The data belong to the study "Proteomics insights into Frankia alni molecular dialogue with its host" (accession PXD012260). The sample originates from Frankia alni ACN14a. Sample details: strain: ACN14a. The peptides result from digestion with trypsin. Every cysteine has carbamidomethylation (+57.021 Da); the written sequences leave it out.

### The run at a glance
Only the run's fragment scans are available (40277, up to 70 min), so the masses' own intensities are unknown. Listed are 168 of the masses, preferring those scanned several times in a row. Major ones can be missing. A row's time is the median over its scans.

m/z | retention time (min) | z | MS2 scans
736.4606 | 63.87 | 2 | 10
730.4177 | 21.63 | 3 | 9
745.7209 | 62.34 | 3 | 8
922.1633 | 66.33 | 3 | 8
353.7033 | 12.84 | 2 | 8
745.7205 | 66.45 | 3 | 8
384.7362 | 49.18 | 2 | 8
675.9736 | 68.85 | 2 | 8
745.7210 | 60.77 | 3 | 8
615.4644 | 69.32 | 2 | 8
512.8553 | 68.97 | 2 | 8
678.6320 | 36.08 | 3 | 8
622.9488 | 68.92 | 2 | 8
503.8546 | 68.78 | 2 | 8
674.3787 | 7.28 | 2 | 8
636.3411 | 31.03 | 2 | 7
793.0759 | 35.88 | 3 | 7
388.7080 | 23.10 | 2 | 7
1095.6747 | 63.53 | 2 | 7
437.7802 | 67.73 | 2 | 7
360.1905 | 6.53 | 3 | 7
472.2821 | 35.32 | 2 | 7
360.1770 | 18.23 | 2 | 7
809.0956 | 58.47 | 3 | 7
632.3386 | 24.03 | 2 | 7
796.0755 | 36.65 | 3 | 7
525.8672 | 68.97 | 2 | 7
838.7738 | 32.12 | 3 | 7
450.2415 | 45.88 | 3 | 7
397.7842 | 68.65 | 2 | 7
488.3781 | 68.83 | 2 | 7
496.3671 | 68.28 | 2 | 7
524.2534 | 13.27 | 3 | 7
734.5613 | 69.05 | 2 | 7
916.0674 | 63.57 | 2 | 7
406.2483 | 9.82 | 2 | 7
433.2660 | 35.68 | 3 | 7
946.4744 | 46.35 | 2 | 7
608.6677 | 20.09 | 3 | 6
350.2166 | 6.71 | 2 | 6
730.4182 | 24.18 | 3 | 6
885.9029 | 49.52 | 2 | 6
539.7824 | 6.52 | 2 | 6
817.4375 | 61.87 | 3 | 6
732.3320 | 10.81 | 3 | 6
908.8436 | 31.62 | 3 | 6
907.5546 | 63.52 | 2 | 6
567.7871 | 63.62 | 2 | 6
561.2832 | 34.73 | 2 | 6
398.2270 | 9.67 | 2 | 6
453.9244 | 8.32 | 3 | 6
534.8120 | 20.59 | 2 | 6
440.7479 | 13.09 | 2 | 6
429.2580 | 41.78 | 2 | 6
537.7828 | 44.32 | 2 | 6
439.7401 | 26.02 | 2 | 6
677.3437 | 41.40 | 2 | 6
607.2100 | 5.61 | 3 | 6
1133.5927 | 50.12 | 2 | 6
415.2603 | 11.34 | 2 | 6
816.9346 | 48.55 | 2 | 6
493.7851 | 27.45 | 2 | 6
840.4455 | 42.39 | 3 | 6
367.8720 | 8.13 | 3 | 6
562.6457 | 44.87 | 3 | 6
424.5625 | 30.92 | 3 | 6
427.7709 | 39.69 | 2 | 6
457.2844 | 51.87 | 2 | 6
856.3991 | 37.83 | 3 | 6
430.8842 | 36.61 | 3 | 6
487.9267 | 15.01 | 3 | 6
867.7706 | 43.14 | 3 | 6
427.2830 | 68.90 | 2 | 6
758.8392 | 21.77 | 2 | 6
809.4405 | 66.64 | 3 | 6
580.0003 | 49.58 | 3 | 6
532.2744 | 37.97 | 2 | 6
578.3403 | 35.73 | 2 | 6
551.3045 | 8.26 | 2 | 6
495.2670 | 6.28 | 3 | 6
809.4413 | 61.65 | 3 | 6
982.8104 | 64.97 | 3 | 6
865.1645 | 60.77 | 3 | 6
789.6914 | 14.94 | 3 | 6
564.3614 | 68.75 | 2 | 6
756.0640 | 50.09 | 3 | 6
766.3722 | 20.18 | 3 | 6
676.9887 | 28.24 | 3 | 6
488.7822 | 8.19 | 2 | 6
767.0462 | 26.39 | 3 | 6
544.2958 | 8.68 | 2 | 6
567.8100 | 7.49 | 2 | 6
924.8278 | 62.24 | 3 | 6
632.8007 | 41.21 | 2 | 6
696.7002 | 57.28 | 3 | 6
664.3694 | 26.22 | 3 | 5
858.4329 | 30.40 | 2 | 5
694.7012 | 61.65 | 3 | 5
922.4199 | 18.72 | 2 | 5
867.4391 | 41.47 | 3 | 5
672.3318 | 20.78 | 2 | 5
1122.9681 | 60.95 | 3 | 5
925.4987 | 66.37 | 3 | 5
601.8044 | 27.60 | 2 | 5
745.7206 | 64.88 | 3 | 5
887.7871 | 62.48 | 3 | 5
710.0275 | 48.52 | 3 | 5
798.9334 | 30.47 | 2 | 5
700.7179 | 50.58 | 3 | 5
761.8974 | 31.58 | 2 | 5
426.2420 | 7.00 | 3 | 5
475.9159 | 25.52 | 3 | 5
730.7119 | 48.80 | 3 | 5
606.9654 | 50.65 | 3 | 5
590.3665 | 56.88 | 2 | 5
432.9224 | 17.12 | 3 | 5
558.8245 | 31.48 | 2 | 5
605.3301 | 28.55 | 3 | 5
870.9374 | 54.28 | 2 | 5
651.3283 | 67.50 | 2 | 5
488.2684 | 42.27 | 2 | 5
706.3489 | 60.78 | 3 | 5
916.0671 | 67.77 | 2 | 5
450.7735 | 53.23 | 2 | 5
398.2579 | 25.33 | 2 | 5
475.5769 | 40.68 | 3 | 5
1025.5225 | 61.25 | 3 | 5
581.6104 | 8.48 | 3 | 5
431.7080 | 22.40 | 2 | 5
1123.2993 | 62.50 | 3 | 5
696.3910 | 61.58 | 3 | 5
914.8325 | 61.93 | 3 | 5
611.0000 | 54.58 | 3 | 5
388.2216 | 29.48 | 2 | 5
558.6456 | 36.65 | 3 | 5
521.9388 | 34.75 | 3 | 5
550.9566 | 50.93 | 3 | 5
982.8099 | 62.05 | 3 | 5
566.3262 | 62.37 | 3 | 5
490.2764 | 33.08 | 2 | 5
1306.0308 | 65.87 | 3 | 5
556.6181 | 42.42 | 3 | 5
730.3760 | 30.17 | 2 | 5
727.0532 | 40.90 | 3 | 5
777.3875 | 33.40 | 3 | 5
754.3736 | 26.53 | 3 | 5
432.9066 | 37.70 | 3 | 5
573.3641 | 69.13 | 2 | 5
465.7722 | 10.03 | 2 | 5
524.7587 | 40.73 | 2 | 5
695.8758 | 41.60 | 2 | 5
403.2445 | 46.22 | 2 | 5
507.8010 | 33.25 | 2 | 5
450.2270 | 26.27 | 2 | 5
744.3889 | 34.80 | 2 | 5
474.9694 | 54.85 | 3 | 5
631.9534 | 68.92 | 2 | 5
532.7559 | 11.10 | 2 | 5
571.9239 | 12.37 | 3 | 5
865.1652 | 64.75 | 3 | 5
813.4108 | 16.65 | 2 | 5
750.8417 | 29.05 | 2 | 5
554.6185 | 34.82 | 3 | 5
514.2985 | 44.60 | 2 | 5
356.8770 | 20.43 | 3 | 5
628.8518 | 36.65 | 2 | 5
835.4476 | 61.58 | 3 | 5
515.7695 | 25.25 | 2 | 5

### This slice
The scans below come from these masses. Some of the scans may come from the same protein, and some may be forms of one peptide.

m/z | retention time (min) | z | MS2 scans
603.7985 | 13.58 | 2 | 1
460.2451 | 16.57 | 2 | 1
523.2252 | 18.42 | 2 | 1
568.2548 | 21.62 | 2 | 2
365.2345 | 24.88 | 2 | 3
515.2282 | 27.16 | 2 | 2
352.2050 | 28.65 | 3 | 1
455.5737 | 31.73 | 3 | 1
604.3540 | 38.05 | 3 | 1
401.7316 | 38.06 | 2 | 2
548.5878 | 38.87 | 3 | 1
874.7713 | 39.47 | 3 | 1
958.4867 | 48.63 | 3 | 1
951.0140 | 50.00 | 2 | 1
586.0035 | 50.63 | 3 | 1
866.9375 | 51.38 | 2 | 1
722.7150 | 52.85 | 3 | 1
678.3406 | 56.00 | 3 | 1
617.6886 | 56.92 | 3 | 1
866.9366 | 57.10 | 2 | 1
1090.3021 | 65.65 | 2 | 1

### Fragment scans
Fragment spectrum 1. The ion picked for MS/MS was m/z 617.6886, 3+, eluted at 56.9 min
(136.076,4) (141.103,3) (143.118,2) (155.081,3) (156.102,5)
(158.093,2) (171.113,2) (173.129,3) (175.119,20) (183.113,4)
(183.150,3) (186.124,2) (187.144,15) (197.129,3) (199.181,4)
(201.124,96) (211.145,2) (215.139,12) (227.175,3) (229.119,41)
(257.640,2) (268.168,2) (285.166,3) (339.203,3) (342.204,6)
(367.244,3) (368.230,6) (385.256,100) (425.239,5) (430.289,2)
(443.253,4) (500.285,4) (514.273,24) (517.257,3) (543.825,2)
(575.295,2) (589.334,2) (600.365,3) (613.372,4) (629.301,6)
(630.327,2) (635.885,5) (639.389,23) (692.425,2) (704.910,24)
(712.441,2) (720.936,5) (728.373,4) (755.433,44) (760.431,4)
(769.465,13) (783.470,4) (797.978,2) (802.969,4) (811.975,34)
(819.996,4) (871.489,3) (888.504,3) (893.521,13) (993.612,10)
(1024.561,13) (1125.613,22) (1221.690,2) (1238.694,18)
Assigned peaks: y1 175.119, y3 385.256, y4 500.285, y5 613.372, y6 712.441, y7 783.470, y9 993.612, y12(2+) 639.389, y13(2+) 704.910, y14(2+) 755.433, y15(2+) 811.975, b2 229.119, b3 342.204, b4 443.253, b12 1238.694, y1-NH3 158.093, y3-H2O 367.244, y3-NH3 368.230, y15-H2O(2+) 802.969, b4-H2O 425.239, a2 201.124, internal-AV-CO 143.118, internal-AV 171.113, internal-PI-CO 183.150, internal-LT-CO 187.144, internal-LT-H2O 197.129, internal-IL-CO 199.181, internal-PI 211.145, internal-LT 215.139, internal-IL 227.175, internal-GAR 285.166
Rank 1: DILTMGARPIAVLDPLR
Posterior probability: 99%
Protein: Phosphoribosylformylglycinamidine synthase subunit PurL (purL, Q0RB35)

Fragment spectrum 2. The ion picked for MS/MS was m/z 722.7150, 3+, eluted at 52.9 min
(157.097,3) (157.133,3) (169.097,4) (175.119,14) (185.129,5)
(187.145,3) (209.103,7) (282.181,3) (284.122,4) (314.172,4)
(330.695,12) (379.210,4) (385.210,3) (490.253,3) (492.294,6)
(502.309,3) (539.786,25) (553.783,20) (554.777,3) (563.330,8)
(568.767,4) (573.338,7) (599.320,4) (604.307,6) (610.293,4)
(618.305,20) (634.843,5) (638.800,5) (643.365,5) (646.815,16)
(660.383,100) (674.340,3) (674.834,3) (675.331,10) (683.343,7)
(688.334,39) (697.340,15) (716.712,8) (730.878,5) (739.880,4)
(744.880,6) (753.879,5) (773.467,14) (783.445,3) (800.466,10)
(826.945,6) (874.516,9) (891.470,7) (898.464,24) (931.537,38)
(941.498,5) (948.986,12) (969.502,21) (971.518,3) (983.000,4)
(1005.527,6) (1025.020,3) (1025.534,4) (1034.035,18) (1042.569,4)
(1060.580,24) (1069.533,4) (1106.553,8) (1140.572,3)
Assigned peaks: y1 175.119, y3 379.210, y4 492.294, y5 563.330, y6 660.383, y6(2+) 330.695, y7 773.467, y8 874.516, y9 931.537, y10 1060.580, y11(2+) 599.320, y12(2+) 634.843, y15(2+) 826.945, y16(2+) 891.470, y17(2+) 948.986, y18(2+) 1005.527, y19(2+) 1034.035, b2 157.097, b4 385.210, b8 898.464, b9 969.502, b10 1106.553, b10(2+) 553.783, b11(2+) 618.305, b12(2+) 646.815, b13(2+) 697.340, b14(2+) 753.879, y10-H2O 1042.569, b13-H2O(2+) 688.334, b14-H2O(2+) 744.880, precursor-H2O(3+) 716.712, internal-AL-CO 157.133, internal-PA 169.097, internal-AL 185.129, internal-AH 209.103, internal-LPA 282.181
Rank 1: VGLDELRDAHEGTLPALFGR
Posterior probability: 99%
Protein: Phosphoribosylformylglycinamidine synthase subunit PurL (purL, Q0RB35)

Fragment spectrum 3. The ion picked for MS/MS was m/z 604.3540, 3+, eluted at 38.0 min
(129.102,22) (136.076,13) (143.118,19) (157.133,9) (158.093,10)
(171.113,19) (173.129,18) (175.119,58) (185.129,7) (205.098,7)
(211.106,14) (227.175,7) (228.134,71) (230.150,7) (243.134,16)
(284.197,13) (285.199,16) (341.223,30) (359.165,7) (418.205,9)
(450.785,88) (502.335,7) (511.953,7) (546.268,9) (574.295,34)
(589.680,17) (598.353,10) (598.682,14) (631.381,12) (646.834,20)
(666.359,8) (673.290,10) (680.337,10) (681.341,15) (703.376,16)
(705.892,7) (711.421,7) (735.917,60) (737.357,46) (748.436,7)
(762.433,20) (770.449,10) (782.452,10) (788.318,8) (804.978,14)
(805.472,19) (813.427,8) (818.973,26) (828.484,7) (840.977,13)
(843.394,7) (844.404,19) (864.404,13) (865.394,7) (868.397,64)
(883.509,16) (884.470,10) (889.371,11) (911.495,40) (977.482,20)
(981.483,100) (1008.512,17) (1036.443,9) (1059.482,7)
Assigned peaks: y1 175.119, y4 502.335, y5 631.381, y7(2+) 450.785, y13(2+) 735.917, b2 185.129, b7 711.421, b8 782.452, b9 911.495, b13(2+) 705.892, b14(2+) 762.433, b15(2+) 818.973, y1-NH3 158.093, y6-NH3 770.449, y15-NH3(2+) 840.977, a2 157.133, precursor-H2O(3+) 598.353, precursor-NH3(3+) 598.682
Rank 1: LARPTTAAELRETLLR
Posterior probability: 99%
Protein: Phosphoribosylformylglycinamidine synthase subunit PurL (purL, Q0RB35)
Probable co-eluting peptide: VQIMYGVGGER, 2+, precursor 604.81. Ions: b2 228.134, y4 418.205, y6 574.295, y7 737.357, y8 868.397, y9 981.483

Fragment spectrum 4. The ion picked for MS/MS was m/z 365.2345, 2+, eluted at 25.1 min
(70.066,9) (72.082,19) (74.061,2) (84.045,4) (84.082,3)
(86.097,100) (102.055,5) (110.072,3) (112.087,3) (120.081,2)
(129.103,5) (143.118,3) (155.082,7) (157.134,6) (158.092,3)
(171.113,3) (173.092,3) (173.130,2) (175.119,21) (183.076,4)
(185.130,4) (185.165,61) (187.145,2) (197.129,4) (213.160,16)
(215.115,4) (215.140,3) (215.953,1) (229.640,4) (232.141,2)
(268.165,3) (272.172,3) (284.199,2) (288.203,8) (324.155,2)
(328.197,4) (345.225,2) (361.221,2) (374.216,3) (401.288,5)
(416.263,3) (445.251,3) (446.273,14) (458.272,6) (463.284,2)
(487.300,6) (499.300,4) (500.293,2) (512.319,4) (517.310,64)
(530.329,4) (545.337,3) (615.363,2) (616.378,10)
Assigned peaks: y1 175.119, y2 232.141, y3 345.225, y4 446.273, y5 517.310, y6 616.378, b2 213.160, b3 284.199, y1-NH3 158.092, y2-NH3 215.115, y3-NH3 328.197, y5-H2O 499.300, a2 185.165, internal-VA-CO 143.118, internal-AT-H2O 155.082, internal-VA 171.113, internal-AT 173.092, internal-TL-CO 187.145, internal-TL-H2O 197.129, internal-TL 215.140, immonium V 72.082, immonium T 74.061, immonium L/I 86.097, immonium R-NH3 112.087
Rank 1: IVATLGR
Posterior probability: 99%
Protein: Phosphoribosylformylglycinamidine synthase subunit PurL (purL, Q0RB35)

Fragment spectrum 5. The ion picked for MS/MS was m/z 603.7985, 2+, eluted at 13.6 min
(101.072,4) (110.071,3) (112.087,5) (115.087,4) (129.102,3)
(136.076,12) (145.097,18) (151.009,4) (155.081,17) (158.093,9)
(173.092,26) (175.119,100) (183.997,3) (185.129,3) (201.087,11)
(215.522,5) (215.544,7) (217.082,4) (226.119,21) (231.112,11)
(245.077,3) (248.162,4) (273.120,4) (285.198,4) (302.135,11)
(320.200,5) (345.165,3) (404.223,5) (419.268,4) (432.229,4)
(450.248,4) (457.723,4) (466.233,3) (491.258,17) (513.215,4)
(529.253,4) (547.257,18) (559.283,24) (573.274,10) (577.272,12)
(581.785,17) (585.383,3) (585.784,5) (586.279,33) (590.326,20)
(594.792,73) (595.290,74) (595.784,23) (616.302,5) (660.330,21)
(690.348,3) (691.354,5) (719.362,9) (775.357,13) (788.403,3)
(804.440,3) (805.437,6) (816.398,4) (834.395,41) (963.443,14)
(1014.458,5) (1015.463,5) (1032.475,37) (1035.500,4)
Assigned peaks: y1 175.119, y5 559.283, y6 660.330, y7 775.357, y8(2+) 466.233, b4 547.257, b7 816.398, b9 1032.475, y1-NH3 158.093, y2-NH3 273.120, y8-NH3(2+) 457.723, b4-H2O 529.253, b9-H2O 1014.458, a1 101.072, a7 788.403, precursor-H2O(2+) 594.792, internal-AT-CO 145.097, internal-AT-H2O 155.081, internal-AT 173.092, internal-DT 217.082, immonium R-NH3 112.087, precursor-H2O(2+) 13C 595.290, b9-H2O 13C 1015.463
Rank 1: QFRDTPATDR
Posterior probability: 99%
Protein: Phosphoribosylformylglycinamidine synthase subunit PurL (purL, Q0RB35)

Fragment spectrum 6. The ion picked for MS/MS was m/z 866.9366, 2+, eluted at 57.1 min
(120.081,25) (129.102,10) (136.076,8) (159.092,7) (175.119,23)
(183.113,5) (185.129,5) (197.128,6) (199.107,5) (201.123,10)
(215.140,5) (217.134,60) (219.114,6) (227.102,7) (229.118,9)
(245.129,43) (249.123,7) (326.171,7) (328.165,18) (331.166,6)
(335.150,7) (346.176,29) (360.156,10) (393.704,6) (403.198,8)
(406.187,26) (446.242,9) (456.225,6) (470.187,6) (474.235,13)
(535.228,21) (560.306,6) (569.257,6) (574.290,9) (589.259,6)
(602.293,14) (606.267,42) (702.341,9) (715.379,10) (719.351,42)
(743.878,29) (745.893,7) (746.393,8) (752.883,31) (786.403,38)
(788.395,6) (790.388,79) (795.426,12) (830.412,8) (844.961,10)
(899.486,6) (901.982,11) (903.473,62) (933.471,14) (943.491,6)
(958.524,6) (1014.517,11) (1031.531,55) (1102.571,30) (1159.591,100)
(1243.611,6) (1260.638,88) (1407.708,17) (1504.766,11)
Assigned peaks: y1 175.119, y2 335.150, y3 406.187, y4 535.228, y5 606.267, y6 719.351, y7 790.388, y8 903.473, y9 1031.531, y10 1102.571, y11 1159.591, y12 1260.638, y13 1407.708, y14 1504.766, y14(2+) 752.883, b2 229.118, b3 326.171, b5 574.290, b7 702.341, b8 830.412, b9 943.491, b10 1014.517, y12-NH3 1243.611, y14-H2O(2+) 743.878, a2 201.123, internal-LA 185.129, internal-PF-CO 217.134, internal-PF 245.129, internal-FT 249.123, internal-PFT-H2O 328.165, internal-PFT 346.176, internal-DPF 360.156, internal-PFTG 403.198, internal-PFTGA 474.235, internal-PFTGAQ 602.293, immonium F 120.081
Rank 1: LDPFTGAQLALAEACR
Posterior probability: 99%
Protein: Phosphoribosylformylglycinamidine synthase subunit PurL (purL, Q0RB35)

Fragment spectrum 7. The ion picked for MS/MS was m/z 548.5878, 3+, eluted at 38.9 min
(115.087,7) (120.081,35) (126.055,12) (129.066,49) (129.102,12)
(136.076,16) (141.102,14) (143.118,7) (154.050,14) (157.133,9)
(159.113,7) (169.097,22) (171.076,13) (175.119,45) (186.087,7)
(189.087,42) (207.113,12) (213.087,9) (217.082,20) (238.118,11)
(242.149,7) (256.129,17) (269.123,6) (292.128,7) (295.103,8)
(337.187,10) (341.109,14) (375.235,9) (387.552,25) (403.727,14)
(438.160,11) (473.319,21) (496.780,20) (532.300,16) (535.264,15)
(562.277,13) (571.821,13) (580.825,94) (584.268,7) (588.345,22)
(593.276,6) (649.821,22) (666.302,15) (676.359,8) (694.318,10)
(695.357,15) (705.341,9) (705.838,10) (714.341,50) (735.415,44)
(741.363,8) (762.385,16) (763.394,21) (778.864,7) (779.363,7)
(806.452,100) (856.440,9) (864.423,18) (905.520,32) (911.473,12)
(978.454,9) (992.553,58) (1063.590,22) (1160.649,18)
Assigned peaks: y1 175.119, y3 375.235, y4 535.264, y5 666.302, y9(2+) 593.276, y10(2+) 649.821, y11(2+) 714.341, y12(2+) 778.864, b2 217.082, b6 762.385, b8 978.454, y9-H2O(2+) 584.268, y11-H2O(2+) 705.341, a2 189.087, immonium F 120.081, y11-H2O(2+) 13C 705.838, y12(2+) 13C 779.363
Rank 1: SEELRFTDMCTVR
Posterior probability: 99%
Protein: Phosphoribosylformylglycinamidine synthase subunit PurL (purL, Q0RB35)

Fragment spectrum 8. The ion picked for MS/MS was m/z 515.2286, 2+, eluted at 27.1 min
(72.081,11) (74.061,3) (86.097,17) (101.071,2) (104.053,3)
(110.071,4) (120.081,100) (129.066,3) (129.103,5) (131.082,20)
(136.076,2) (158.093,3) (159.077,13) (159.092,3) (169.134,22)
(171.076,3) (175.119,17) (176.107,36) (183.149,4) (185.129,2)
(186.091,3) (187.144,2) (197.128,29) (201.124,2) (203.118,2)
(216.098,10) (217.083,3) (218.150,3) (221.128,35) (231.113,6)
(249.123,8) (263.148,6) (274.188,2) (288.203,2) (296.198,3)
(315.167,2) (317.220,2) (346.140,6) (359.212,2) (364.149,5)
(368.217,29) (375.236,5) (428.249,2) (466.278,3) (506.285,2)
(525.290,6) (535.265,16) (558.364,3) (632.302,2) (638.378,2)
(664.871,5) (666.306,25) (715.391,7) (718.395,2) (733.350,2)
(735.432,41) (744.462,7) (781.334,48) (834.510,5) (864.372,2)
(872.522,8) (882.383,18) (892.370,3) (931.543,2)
Compared with scan 7, the neutral mass is about 614.30 Da lighter. Shared peaks include that scan's y1, y3, y4 and y5. Shifted by that mass: scan 7's b8 to 364.149 (b3 here).
Assigned peaks: y1 175.119, y2 274.188, y3 375.236, y4 535.265, y5 666.306, y6 781.334, y7 882.383, b2 249.123, b3 364.149, y1-NH3 158.093, y7-H2O 864.372, b2-H2O 231.113, b3-H2O 346.140, a2 221.128, internal-TV 201.124, internal-TD 217.083, immonium V 72.081, immonium T 74.061, immonium M 104.053, immonium F 120.081
Rank 1: FTDMCTVR
Posterior probability: 99%
Protein: Phosphoribosylformylglycinamidine synthase subunit PurL (purL, Q0RB35)
Probable co-eluting peptide: SAGASVQLVAK, 2+, precursor 515.80. Ions: b2 159.077, b3 216.098, y2 218.150, y3 317.220, y5 558.364, y7 744.462, y9 872.522

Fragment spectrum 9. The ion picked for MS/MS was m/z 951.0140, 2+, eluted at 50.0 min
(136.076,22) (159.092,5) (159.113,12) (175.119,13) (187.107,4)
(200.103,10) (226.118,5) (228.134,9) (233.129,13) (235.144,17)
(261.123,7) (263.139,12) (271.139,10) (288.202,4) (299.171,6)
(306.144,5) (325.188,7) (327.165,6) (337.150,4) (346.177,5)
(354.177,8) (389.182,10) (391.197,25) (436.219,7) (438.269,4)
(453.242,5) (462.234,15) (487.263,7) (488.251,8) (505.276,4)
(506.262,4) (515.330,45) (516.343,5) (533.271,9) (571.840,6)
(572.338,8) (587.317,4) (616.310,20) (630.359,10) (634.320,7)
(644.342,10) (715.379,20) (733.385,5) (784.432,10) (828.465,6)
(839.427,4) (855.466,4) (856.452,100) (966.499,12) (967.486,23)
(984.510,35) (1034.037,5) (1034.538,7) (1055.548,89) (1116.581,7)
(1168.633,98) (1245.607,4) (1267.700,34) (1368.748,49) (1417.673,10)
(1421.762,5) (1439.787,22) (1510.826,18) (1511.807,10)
Assigned peaks: y1 175.119, y2 288.202, y5 515.330, y6 630.359, y8 856.452, y9 984.510, y10 1055.548, y11 1168.633, y12 1267.700, y13 1368.748, y14 1439.787, y15 1510.826, b2 263.139, b3 391.197, b4 462.234, b5 533.271, b6 634.320, b7 733.385, y8-NH3 839.427, y9-H2O 966.499, y9-NH3 967.486, b6-H2O 616.310, b7-H2O 715.379, b8-H2O 828.465, a2 235.144, a5 505.276, internal-QA 200.103, internal-QP 226.118, internal-VQ 228.134, internal-QAA 271.139, internal-VQA 299.171, immonium Y 136.076
Rank 1: YVQAATVLAQPEDAGVLR
Posterior probability: 99%
Protein: Phosphoribosylformylglycinamidine synthase subunit PurL (purL, Q0RB35)

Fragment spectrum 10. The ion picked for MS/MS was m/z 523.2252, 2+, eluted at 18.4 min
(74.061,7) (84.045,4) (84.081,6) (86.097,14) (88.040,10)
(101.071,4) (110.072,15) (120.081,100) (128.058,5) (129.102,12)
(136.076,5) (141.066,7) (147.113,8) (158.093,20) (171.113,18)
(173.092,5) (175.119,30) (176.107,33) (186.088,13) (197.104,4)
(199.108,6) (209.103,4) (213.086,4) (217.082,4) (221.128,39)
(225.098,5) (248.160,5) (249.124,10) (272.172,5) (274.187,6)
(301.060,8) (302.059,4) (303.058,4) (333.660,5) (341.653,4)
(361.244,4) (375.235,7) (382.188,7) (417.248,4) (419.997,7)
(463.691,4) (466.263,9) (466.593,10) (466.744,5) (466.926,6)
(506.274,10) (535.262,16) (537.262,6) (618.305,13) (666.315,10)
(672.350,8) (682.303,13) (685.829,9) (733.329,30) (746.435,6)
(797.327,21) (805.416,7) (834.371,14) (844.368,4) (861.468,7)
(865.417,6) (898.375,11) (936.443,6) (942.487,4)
Compared with scan 8, this peptide measures about 15.99 Da heavier. Recurring here: that scan's b2, y1, y2, y3 and y4. Shifted by that mass: scan 8's y5 to 682.303, y6 to 797.327, y7 to 898.375.
Assigned peaks: y1 175.119, y2 274.187, y3 375.235, y4 535.262, y5 682.303, y5(2+) 341.653, y6 797.327, y7 898.375, b2 249.124, y1-NH3 158.093, y5-CH4SO 618.305, y6-CH4SO 733.329, a2 221.128, immonium T 74.061, immonium D 88.040, immonium F 120.081
Rank 1: FTDM(+15.99)CTVR
Posterior probability: 99%
Protein: Phosphoribosylformylglycinamidine synthase subunit PurL (purL, Q0RB35)

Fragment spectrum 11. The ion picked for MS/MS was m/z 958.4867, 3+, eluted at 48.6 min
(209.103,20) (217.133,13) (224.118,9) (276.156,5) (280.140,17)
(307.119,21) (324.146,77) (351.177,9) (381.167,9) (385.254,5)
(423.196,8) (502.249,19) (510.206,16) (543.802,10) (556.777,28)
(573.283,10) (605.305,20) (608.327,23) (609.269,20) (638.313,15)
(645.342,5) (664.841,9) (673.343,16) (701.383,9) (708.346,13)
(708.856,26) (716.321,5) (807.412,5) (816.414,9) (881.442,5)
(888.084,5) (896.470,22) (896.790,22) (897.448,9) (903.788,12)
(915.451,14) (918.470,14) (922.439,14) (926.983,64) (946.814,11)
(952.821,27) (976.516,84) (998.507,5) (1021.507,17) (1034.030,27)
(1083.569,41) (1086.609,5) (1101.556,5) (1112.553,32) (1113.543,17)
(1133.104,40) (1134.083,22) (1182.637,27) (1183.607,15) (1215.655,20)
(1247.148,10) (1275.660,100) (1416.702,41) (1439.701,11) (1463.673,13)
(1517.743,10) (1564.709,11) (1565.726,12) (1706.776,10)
Assigned peaks: y3 385.254, y9 1086.609, y9(2+) 543.802, y10 1215.655, y10(2+) 608.327, y17(2+) 926.983, y18(2+) 976.516, y19(2+) 1034.030, y20(2+) 1083.569, y21(2+) 1133.104, y22(2+) 1182.637, y23(2+) 1247.148, y24(2+) 1275.660, y25(3+) 896.470, b2 324.146, b3 381.167, b4 510.206, b5 609.269, b6 708.346, b7 807.412, b8 922.439, b9 1021.507, y17-NH3(2+) 918.470, b9-H2O(2+) 502.249, precursor-NH3(3+) 952.821, internal-HGEV 423.196
Rank 1: WHGEVVVDVPPGSLADEGPVYERPLR
Posterior probability: 90%
Protein: Phosphoribosylformylglycinamidine synthase subunit PurL (purL, Q0RB35)

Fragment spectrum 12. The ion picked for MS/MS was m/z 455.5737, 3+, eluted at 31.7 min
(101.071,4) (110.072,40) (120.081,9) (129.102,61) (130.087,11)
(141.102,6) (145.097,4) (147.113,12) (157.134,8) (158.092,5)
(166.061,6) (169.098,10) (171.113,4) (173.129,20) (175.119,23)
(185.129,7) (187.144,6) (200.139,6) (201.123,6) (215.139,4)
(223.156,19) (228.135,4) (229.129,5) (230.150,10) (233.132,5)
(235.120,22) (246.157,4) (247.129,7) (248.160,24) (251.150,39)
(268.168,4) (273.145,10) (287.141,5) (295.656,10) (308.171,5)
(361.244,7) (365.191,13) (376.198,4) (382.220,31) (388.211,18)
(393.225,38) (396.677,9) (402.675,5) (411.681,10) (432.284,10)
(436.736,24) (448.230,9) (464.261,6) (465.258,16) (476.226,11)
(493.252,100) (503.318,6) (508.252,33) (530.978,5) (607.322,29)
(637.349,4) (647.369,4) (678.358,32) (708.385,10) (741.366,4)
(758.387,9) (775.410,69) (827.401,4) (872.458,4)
Assigned peaks: y1 175.119, y2 246.157, y3 393.225, y4 508.252, y5 607.322, y6 678.358, y7 775.410, y7(2+) 388.211, y8 872.458, y8(2+) 436.736, b2 251.150, b3 308.171, b4 365.191, b5 493.252, b5(2+) 247.129, b6(2+) 295.656, y1-NH3 158.092, y2-NH3 229.129, y3-NH3 376.198, b5-NH3 476.226, b6-NH3(2+) 287.141, b8-NH3 741.366, a2 223.156, a5 465.258, internal-PA-CO 141.102, internal-PA 169.098, internal-LG 171.113, internal-LGG 228.135, internal-PAV 268.168, immonium Q 101.071, immonium H 110.072, immonium F 120.081
Rank 1: HLGGQPPAVDFAR
Posterior probability: 99%
Protein: Phosphoribosylformylglycinamidine synthase subunit PurL (purL, Q0RB35)

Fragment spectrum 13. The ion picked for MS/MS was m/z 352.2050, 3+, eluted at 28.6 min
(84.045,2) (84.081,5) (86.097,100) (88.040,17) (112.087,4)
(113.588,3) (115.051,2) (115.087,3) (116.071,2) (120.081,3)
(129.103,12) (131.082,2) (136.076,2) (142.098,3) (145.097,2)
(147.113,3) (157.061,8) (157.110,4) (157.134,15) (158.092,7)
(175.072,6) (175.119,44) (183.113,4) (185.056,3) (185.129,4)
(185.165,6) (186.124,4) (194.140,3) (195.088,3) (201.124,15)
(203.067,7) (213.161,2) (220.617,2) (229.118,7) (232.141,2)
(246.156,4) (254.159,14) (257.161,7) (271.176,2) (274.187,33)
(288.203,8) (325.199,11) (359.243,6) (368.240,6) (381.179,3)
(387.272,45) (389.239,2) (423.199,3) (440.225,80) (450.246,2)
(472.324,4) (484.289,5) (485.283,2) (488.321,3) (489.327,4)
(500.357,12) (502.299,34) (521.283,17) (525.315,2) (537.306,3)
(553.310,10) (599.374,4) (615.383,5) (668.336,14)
Assigned peaks: y1 175.119, y2 274.187, y3 387.272, y3(2+) 194.140, y4 502.299, y5 615.383, b2 254.159, b3 325.199, b4 440.225, b4(2+) 220.617, b5 553.310, b6 668.336, y1-H2O 157.110, y1-NH3 158.092, y2-NH3 257.161, y4-H2O 484.289, b4-NH3 423.199, a5 525.315, internal-LV-CO 185.165, internal-DL-CO 201.124, internal-LV 213.161, internal-DL 229.118, immonium L/I 86.097, immonium D 88.040, immonium R-NH3 112.087
Rank 1: RPADLDLVR
Posterior probability: 99%
Protein: Phosphoribosylformylglycinamidine synthase subunit PurL (purL, Q0RB35)

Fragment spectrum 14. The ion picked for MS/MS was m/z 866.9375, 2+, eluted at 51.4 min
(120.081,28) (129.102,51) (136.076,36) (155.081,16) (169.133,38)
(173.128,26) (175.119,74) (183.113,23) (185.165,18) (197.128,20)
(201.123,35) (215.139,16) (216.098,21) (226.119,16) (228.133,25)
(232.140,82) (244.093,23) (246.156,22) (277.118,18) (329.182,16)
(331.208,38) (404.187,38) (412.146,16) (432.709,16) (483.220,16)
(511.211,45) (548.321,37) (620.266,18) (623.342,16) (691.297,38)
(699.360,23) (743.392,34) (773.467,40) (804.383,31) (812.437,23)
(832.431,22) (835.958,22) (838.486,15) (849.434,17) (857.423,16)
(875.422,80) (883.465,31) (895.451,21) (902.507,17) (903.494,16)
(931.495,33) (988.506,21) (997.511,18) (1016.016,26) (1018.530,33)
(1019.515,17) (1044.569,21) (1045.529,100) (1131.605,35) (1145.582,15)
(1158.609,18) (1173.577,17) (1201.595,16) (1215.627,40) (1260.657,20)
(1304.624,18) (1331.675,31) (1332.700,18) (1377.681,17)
Assigned peaks: y1 175.119, y2 232.140, y4 404.187, y6 620.266, y7 691.297, y8 804.383, y9 875.422, y10 988.506, y11 1045.529, y12 1158.609, y13 1215.627, b2 201.123, b2-H2O 183.113, a2 173.128, internal-GLG 228.133, internal-TGLG 329.182
Rank 1: LSESTGLGIALATDGN(+0.98)GR
Posterior probability: 98%
Protein: Phosphoribosylformylglycinamidine synthase subunit PurL (purL, Q0RB35)

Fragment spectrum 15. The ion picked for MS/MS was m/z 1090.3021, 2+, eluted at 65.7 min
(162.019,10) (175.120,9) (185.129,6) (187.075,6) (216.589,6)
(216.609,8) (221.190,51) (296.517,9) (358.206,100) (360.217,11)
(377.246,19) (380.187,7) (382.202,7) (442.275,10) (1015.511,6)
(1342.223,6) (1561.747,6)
Assigned peaks: no ion series assigned
Rank 1: no confident match

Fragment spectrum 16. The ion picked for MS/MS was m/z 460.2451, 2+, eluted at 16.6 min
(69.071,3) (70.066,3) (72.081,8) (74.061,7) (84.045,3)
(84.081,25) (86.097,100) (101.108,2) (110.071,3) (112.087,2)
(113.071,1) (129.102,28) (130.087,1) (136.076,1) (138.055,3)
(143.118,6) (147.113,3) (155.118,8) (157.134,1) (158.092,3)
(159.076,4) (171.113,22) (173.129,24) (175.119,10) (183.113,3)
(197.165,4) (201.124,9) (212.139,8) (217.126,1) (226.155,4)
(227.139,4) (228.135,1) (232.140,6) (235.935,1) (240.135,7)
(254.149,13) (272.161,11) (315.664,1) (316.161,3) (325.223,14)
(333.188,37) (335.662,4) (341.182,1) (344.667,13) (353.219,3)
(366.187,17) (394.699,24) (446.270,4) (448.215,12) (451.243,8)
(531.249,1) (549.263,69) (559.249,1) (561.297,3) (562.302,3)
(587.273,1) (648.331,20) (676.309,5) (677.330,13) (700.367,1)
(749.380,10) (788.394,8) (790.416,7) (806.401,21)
Assigned peaks: y1 175.119, y2 232.140, y3 333.188, y4 448.215, y5 549.263, y6 648.331, y7 749.380, y8 806.401, b2 171.113, b3 272.161, y1-NH3 158.092, y3-NH3 316.161, y5-H2O 531.249, y6-H2O(2+) 315.664, y7-H2O(2+) 366.187, y8-H2O 788.394, y8-H2O(2+) 394.699, b3-H2O 254.149, b4-H2O 353.219, a2 143.118, precursor-H2O(2+) 451.243, internal-GT 159.076, internal-TV-CO 173.129, internal-TV-H2O 183.113, internal-TV 201.124, immonium V 72.081, immonium T 74.061, immonium L/I 86.097, immonium R-NH3 112.087
Rank 1: IGTVTDTGR
Posterior probability: 99%
Protein: Phosphoribosylformylglycinamidine synthase subunit PurL (purL, Q0RB35)

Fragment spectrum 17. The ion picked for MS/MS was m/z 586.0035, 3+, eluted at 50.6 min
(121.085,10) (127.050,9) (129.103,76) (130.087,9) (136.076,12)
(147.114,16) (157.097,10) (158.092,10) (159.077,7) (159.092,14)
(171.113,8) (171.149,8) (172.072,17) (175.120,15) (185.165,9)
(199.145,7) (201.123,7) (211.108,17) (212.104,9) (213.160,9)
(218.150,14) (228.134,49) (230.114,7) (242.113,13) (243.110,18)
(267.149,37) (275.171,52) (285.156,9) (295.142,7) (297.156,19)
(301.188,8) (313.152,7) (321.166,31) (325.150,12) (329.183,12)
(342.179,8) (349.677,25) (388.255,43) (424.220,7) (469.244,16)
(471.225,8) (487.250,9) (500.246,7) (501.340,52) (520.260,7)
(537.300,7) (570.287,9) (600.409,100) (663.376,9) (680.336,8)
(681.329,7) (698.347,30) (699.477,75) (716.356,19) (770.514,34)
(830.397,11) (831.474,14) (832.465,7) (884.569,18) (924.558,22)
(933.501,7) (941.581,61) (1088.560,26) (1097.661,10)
Assigned peaks: y1 147.114, y2 218.150, y3 275.171, y4 388.255, y5 501.340, y6 600.409, y7 699.477, y8 770.514, y10 941.581, y12 1097.661, b2 228.134, b3 329.183, b5 487.250, b8 716.356, y1-H2O 129.103, y1-NH3 130.087, y2-NH3 201.123, y10-NH3 924.558, b2-NH3 211.108, b5-H2O 469.244, b8-H2O 698.347, a3 301.188, internal-GV 157.097, internal-SA 159.077, internal-AV 171.113, internal-VV-CO 171.149, internal-GN 172.072, internal-VL-CO 185.165, internal-VV 199.145, internal-QT-H2O 212.104, internal-VL 213.160, internal-QT 230.114, internal-GNA 243.110, internal-NAV 285.156, internal-VGNA 342.179
Rank 1: VQTSAATGVGNAVVLLGAK
Posterior probability: 99%
Protein: Phosphoribosylformylglycinamidine synthase subunit PurL (purL, Q0RB35)

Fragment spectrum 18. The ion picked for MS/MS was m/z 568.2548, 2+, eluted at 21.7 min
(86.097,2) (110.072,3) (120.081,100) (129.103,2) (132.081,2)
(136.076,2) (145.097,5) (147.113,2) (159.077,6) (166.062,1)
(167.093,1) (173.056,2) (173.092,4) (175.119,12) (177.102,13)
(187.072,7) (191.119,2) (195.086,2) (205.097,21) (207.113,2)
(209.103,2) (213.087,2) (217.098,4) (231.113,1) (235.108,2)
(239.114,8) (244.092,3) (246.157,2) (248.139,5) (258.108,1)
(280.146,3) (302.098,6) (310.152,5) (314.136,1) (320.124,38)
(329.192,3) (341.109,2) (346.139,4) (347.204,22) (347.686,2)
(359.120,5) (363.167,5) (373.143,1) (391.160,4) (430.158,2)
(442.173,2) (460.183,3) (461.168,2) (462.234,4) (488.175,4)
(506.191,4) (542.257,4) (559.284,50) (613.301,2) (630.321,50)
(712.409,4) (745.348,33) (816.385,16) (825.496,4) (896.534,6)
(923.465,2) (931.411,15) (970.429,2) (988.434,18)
Assigned peaks: y1 175.119, y2 246.157, y3 347.204, y4 462.234, y5 559.284, y5(2+) 280.146, y6 630.321, y7 745.348, y8 816.385, y9 931.411, y10 988.434, b2 205.097, b3 320.124, b4 391.160, b5 506.191, y3-H2O 329.192, y5-NH3 542.257, y10-H2O 970.429, b5-H2O 488.175, a2 177.102, a4 363.167, internal-TA-CO 145.097, internal-DA-CO 159.077, internal-GD 173.056, internal-TA 173.092, internal-DA 187.072, internal-PD 213.087, internal-GDA 244.092, internal-ADA 258.108, internal-DAD 302.098, internal-PDT 314.136, internal-GDAD 359.120, immonium F 120.081
Rank 1: FGDADAPDTAR
Posterior probability: 99%
Protein: Phosphoribosylformylglycinamidine synthase subunit PurL (purL, Q0RB35)
Probable co-eluting peptide: THAIGQVVPGR, 2+, precursor 567.82. Ions: b2 239.114, b3 310.152, y7 712.409, y8 825.496, y9 896.534

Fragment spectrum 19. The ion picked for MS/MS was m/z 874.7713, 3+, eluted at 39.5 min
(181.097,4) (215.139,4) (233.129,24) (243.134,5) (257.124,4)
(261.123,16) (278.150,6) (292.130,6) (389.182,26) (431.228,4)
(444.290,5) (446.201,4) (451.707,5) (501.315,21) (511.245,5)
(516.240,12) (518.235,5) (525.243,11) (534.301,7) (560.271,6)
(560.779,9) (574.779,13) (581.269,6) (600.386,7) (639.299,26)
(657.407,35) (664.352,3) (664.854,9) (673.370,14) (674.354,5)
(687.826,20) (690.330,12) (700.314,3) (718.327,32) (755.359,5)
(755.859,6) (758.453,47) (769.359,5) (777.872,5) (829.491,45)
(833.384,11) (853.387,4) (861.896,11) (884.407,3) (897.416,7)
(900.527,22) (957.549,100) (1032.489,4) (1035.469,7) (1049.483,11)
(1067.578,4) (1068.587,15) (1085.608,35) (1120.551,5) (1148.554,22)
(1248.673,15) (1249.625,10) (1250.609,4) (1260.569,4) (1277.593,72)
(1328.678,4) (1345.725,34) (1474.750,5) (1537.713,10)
Assigned peaks: y4 444.290, y5 501.315, y6 600.386, y7 657.407, y8 758.453, y9 829.491, y10 900.527, y11 957.549, y12 1085.608, y13 1248.673, y14 1345.725, y14(2+) 673.370, b2 243.134, b5 581.269, b6 718.327, b8(2+) 451.707, b9 1049.483, b9(2+) 525.243, b10 1148.554, b10(2+) 574.779, b11 1277.593, b11(2+) 639.299, b12(2+) 687.826, b13 1537.713, b13(2+) 769.359, b14(2+) 833.384, b15(2+) 861.896, b16(2+) 897.416, y12-NH3 1068.587, y12-H2O(2+) 534.301, y14-NH3(2+) 664.854, b6-H2O 700.314, b8-H2O 884.407, b9-H2O(2+) 516.240, b11-NH3 1260.569, b15-NH3(2+) 853.387, a2 215.139, a6 690.330, a10 1120.551, internal-PY-CO 233.129, internal-QGA 257.124, internal-PY 261.123, internal-YQ 292.130, internal-PYQ 389.182, internal-PSFV 431.228, internal-PYQG 446.201, internal-PSFVE 560.271
Rank 1: IESHNHPSFVEPYQGAATGVGGIVR
Posterior probability: 99%
Protein: Phosphoribosylformylglycinamidine synthase subunit PurL (purL, Q0RB35)

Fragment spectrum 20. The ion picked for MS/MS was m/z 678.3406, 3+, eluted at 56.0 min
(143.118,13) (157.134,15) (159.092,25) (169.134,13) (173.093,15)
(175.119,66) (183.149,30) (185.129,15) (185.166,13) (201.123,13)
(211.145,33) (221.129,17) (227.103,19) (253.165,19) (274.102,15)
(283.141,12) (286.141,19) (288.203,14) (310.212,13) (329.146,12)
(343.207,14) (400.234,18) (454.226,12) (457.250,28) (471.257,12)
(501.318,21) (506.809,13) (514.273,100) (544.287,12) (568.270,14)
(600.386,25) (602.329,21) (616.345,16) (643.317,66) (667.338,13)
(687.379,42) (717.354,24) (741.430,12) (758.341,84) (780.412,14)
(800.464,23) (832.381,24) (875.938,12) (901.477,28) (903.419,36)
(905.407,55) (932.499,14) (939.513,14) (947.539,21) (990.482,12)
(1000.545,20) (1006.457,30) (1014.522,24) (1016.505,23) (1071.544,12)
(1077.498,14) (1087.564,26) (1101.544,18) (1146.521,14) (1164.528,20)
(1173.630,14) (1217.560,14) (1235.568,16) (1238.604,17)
Assigned peaks: y1 175.119, y3 343.207, y4 400.234, y5 457.250, y6 514.273, y7 643.317, y8 758.341, y9 905.407, y10 1006.457, y11 1077.498, y12 1164.528, y13 1235.568, b3 286.141, y12-H2O 1146.521, y13-H2O 1217.560, b7-H2O 568.270, b8-H2O 667.338, internal-LA-CO 157.134, internal-AT 173.093, internal-LA 185.129, internal-GGPA 283.141
Rank 1: DGIGGVSVLASATFDEGGGPAR
Posterior probability: 90%
Protein: Phosphoribosylformylglycinamidine synthase subunit PurL (purL, Q0RB35)

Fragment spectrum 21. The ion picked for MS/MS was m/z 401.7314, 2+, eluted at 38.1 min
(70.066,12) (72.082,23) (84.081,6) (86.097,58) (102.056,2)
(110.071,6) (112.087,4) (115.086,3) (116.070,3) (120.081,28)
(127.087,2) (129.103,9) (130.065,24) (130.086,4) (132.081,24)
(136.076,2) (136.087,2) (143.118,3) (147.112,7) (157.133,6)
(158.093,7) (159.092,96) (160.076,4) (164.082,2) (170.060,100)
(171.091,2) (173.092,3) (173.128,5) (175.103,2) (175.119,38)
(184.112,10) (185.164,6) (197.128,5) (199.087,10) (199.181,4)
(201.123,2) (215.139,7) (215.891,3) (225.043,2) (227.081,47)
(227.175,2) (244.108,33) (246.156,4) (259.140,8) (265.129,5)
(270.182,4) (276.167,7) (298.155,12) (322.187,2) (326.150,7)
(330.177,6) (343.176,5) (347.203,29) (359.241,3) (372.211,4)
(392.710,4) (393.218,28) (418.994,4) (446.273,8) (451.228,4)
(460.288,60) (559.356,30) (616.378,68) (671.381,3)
Assigned peaks: y1 175.119, y2 276.167, y3 347.203, y4 460.288, y5 559.356, y6 616.378, b2 244.108, b3 343.176, y1-NH3 158.093, y2-NH3 259.140, y3-NH3 330.177, precursor-NH3(2+) 393.218, internal-AT 173.092, internal-GVL 270.182, immonium V 72.082, immonium L/I 86.097, immonium R-NH3 112.087, immonium W 159.092
Rank 1: WGVLATR
Posterior probability: 99%
Protein: Phosphoribosylformylglycinamidine synthase subunit PurL (purL, Q0RB35)

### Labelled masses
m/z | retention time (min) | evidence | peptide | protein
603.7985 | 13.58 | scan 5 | QFRDTPATDR | purL
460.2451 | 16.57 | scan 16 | IGTVTDTGR | purL
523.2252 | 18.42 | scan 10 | FTDM(+15.99)CTVR | purL
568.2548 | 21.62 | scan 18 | FGDADAPDTAR | purL
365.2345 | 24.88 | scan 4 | IVATLGR | purL
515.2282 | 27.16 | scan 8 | FTDMCTVR | purL
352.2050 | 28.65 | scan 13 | RPADLDLVR | purL
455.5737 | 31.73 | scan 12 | HLGGQPPAVDFAR | purL
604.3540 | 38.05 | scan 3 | LARPTTAAELRETLLR | purL
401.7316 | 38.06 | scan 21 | WGVLATR | purL
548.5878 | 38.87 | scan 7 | SEELRFTDMCTVR | purL
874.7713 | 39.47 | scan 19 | IESHNHPSFVEPYQGAATGVGGIVR | purL
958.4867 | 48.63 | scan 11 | WHGEVVVDVPPGSLADEGPVYERPLR | purL
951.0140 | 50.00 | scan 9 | YVQAATVLAQPEDAGVLR | purL
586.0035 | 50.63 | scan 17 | VQTSAATGVGNAVVLLGAK | purL
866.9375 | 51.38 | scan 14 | LSESTGLGIALATDGN(+0.98)GR | purL
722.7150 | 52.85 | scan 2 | VGLDELRDAHEGTLPALFGR | purL
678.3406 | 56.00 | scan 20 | DGIGGVSVLASATFDEGGGPAR | purL
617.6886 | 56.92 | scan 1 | DILTMGARPIAVLDPLR | purL
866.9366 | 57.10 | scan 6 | LDPFTGAQLALAEACR | purL
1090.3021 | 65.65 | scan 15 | unassigned | -

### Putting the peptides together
- Scans 1, 2, 3, 4, 5, 6, 7, 8, 9, 10, 11, 12, 13, 14, 16, 17, 18, 19, 20 and 21: 19 peptides of Phosphoribosylformylglycinamidine synthase subunit PurL (purL, Q0RB35). These scans cover residues 68-74, 103-112, 136-188, 238-256, 260-281, 387-402, 407-441, 450-465, 485-520, 524-539, 655-667, 739-751 and 774-793 of its 795 residues.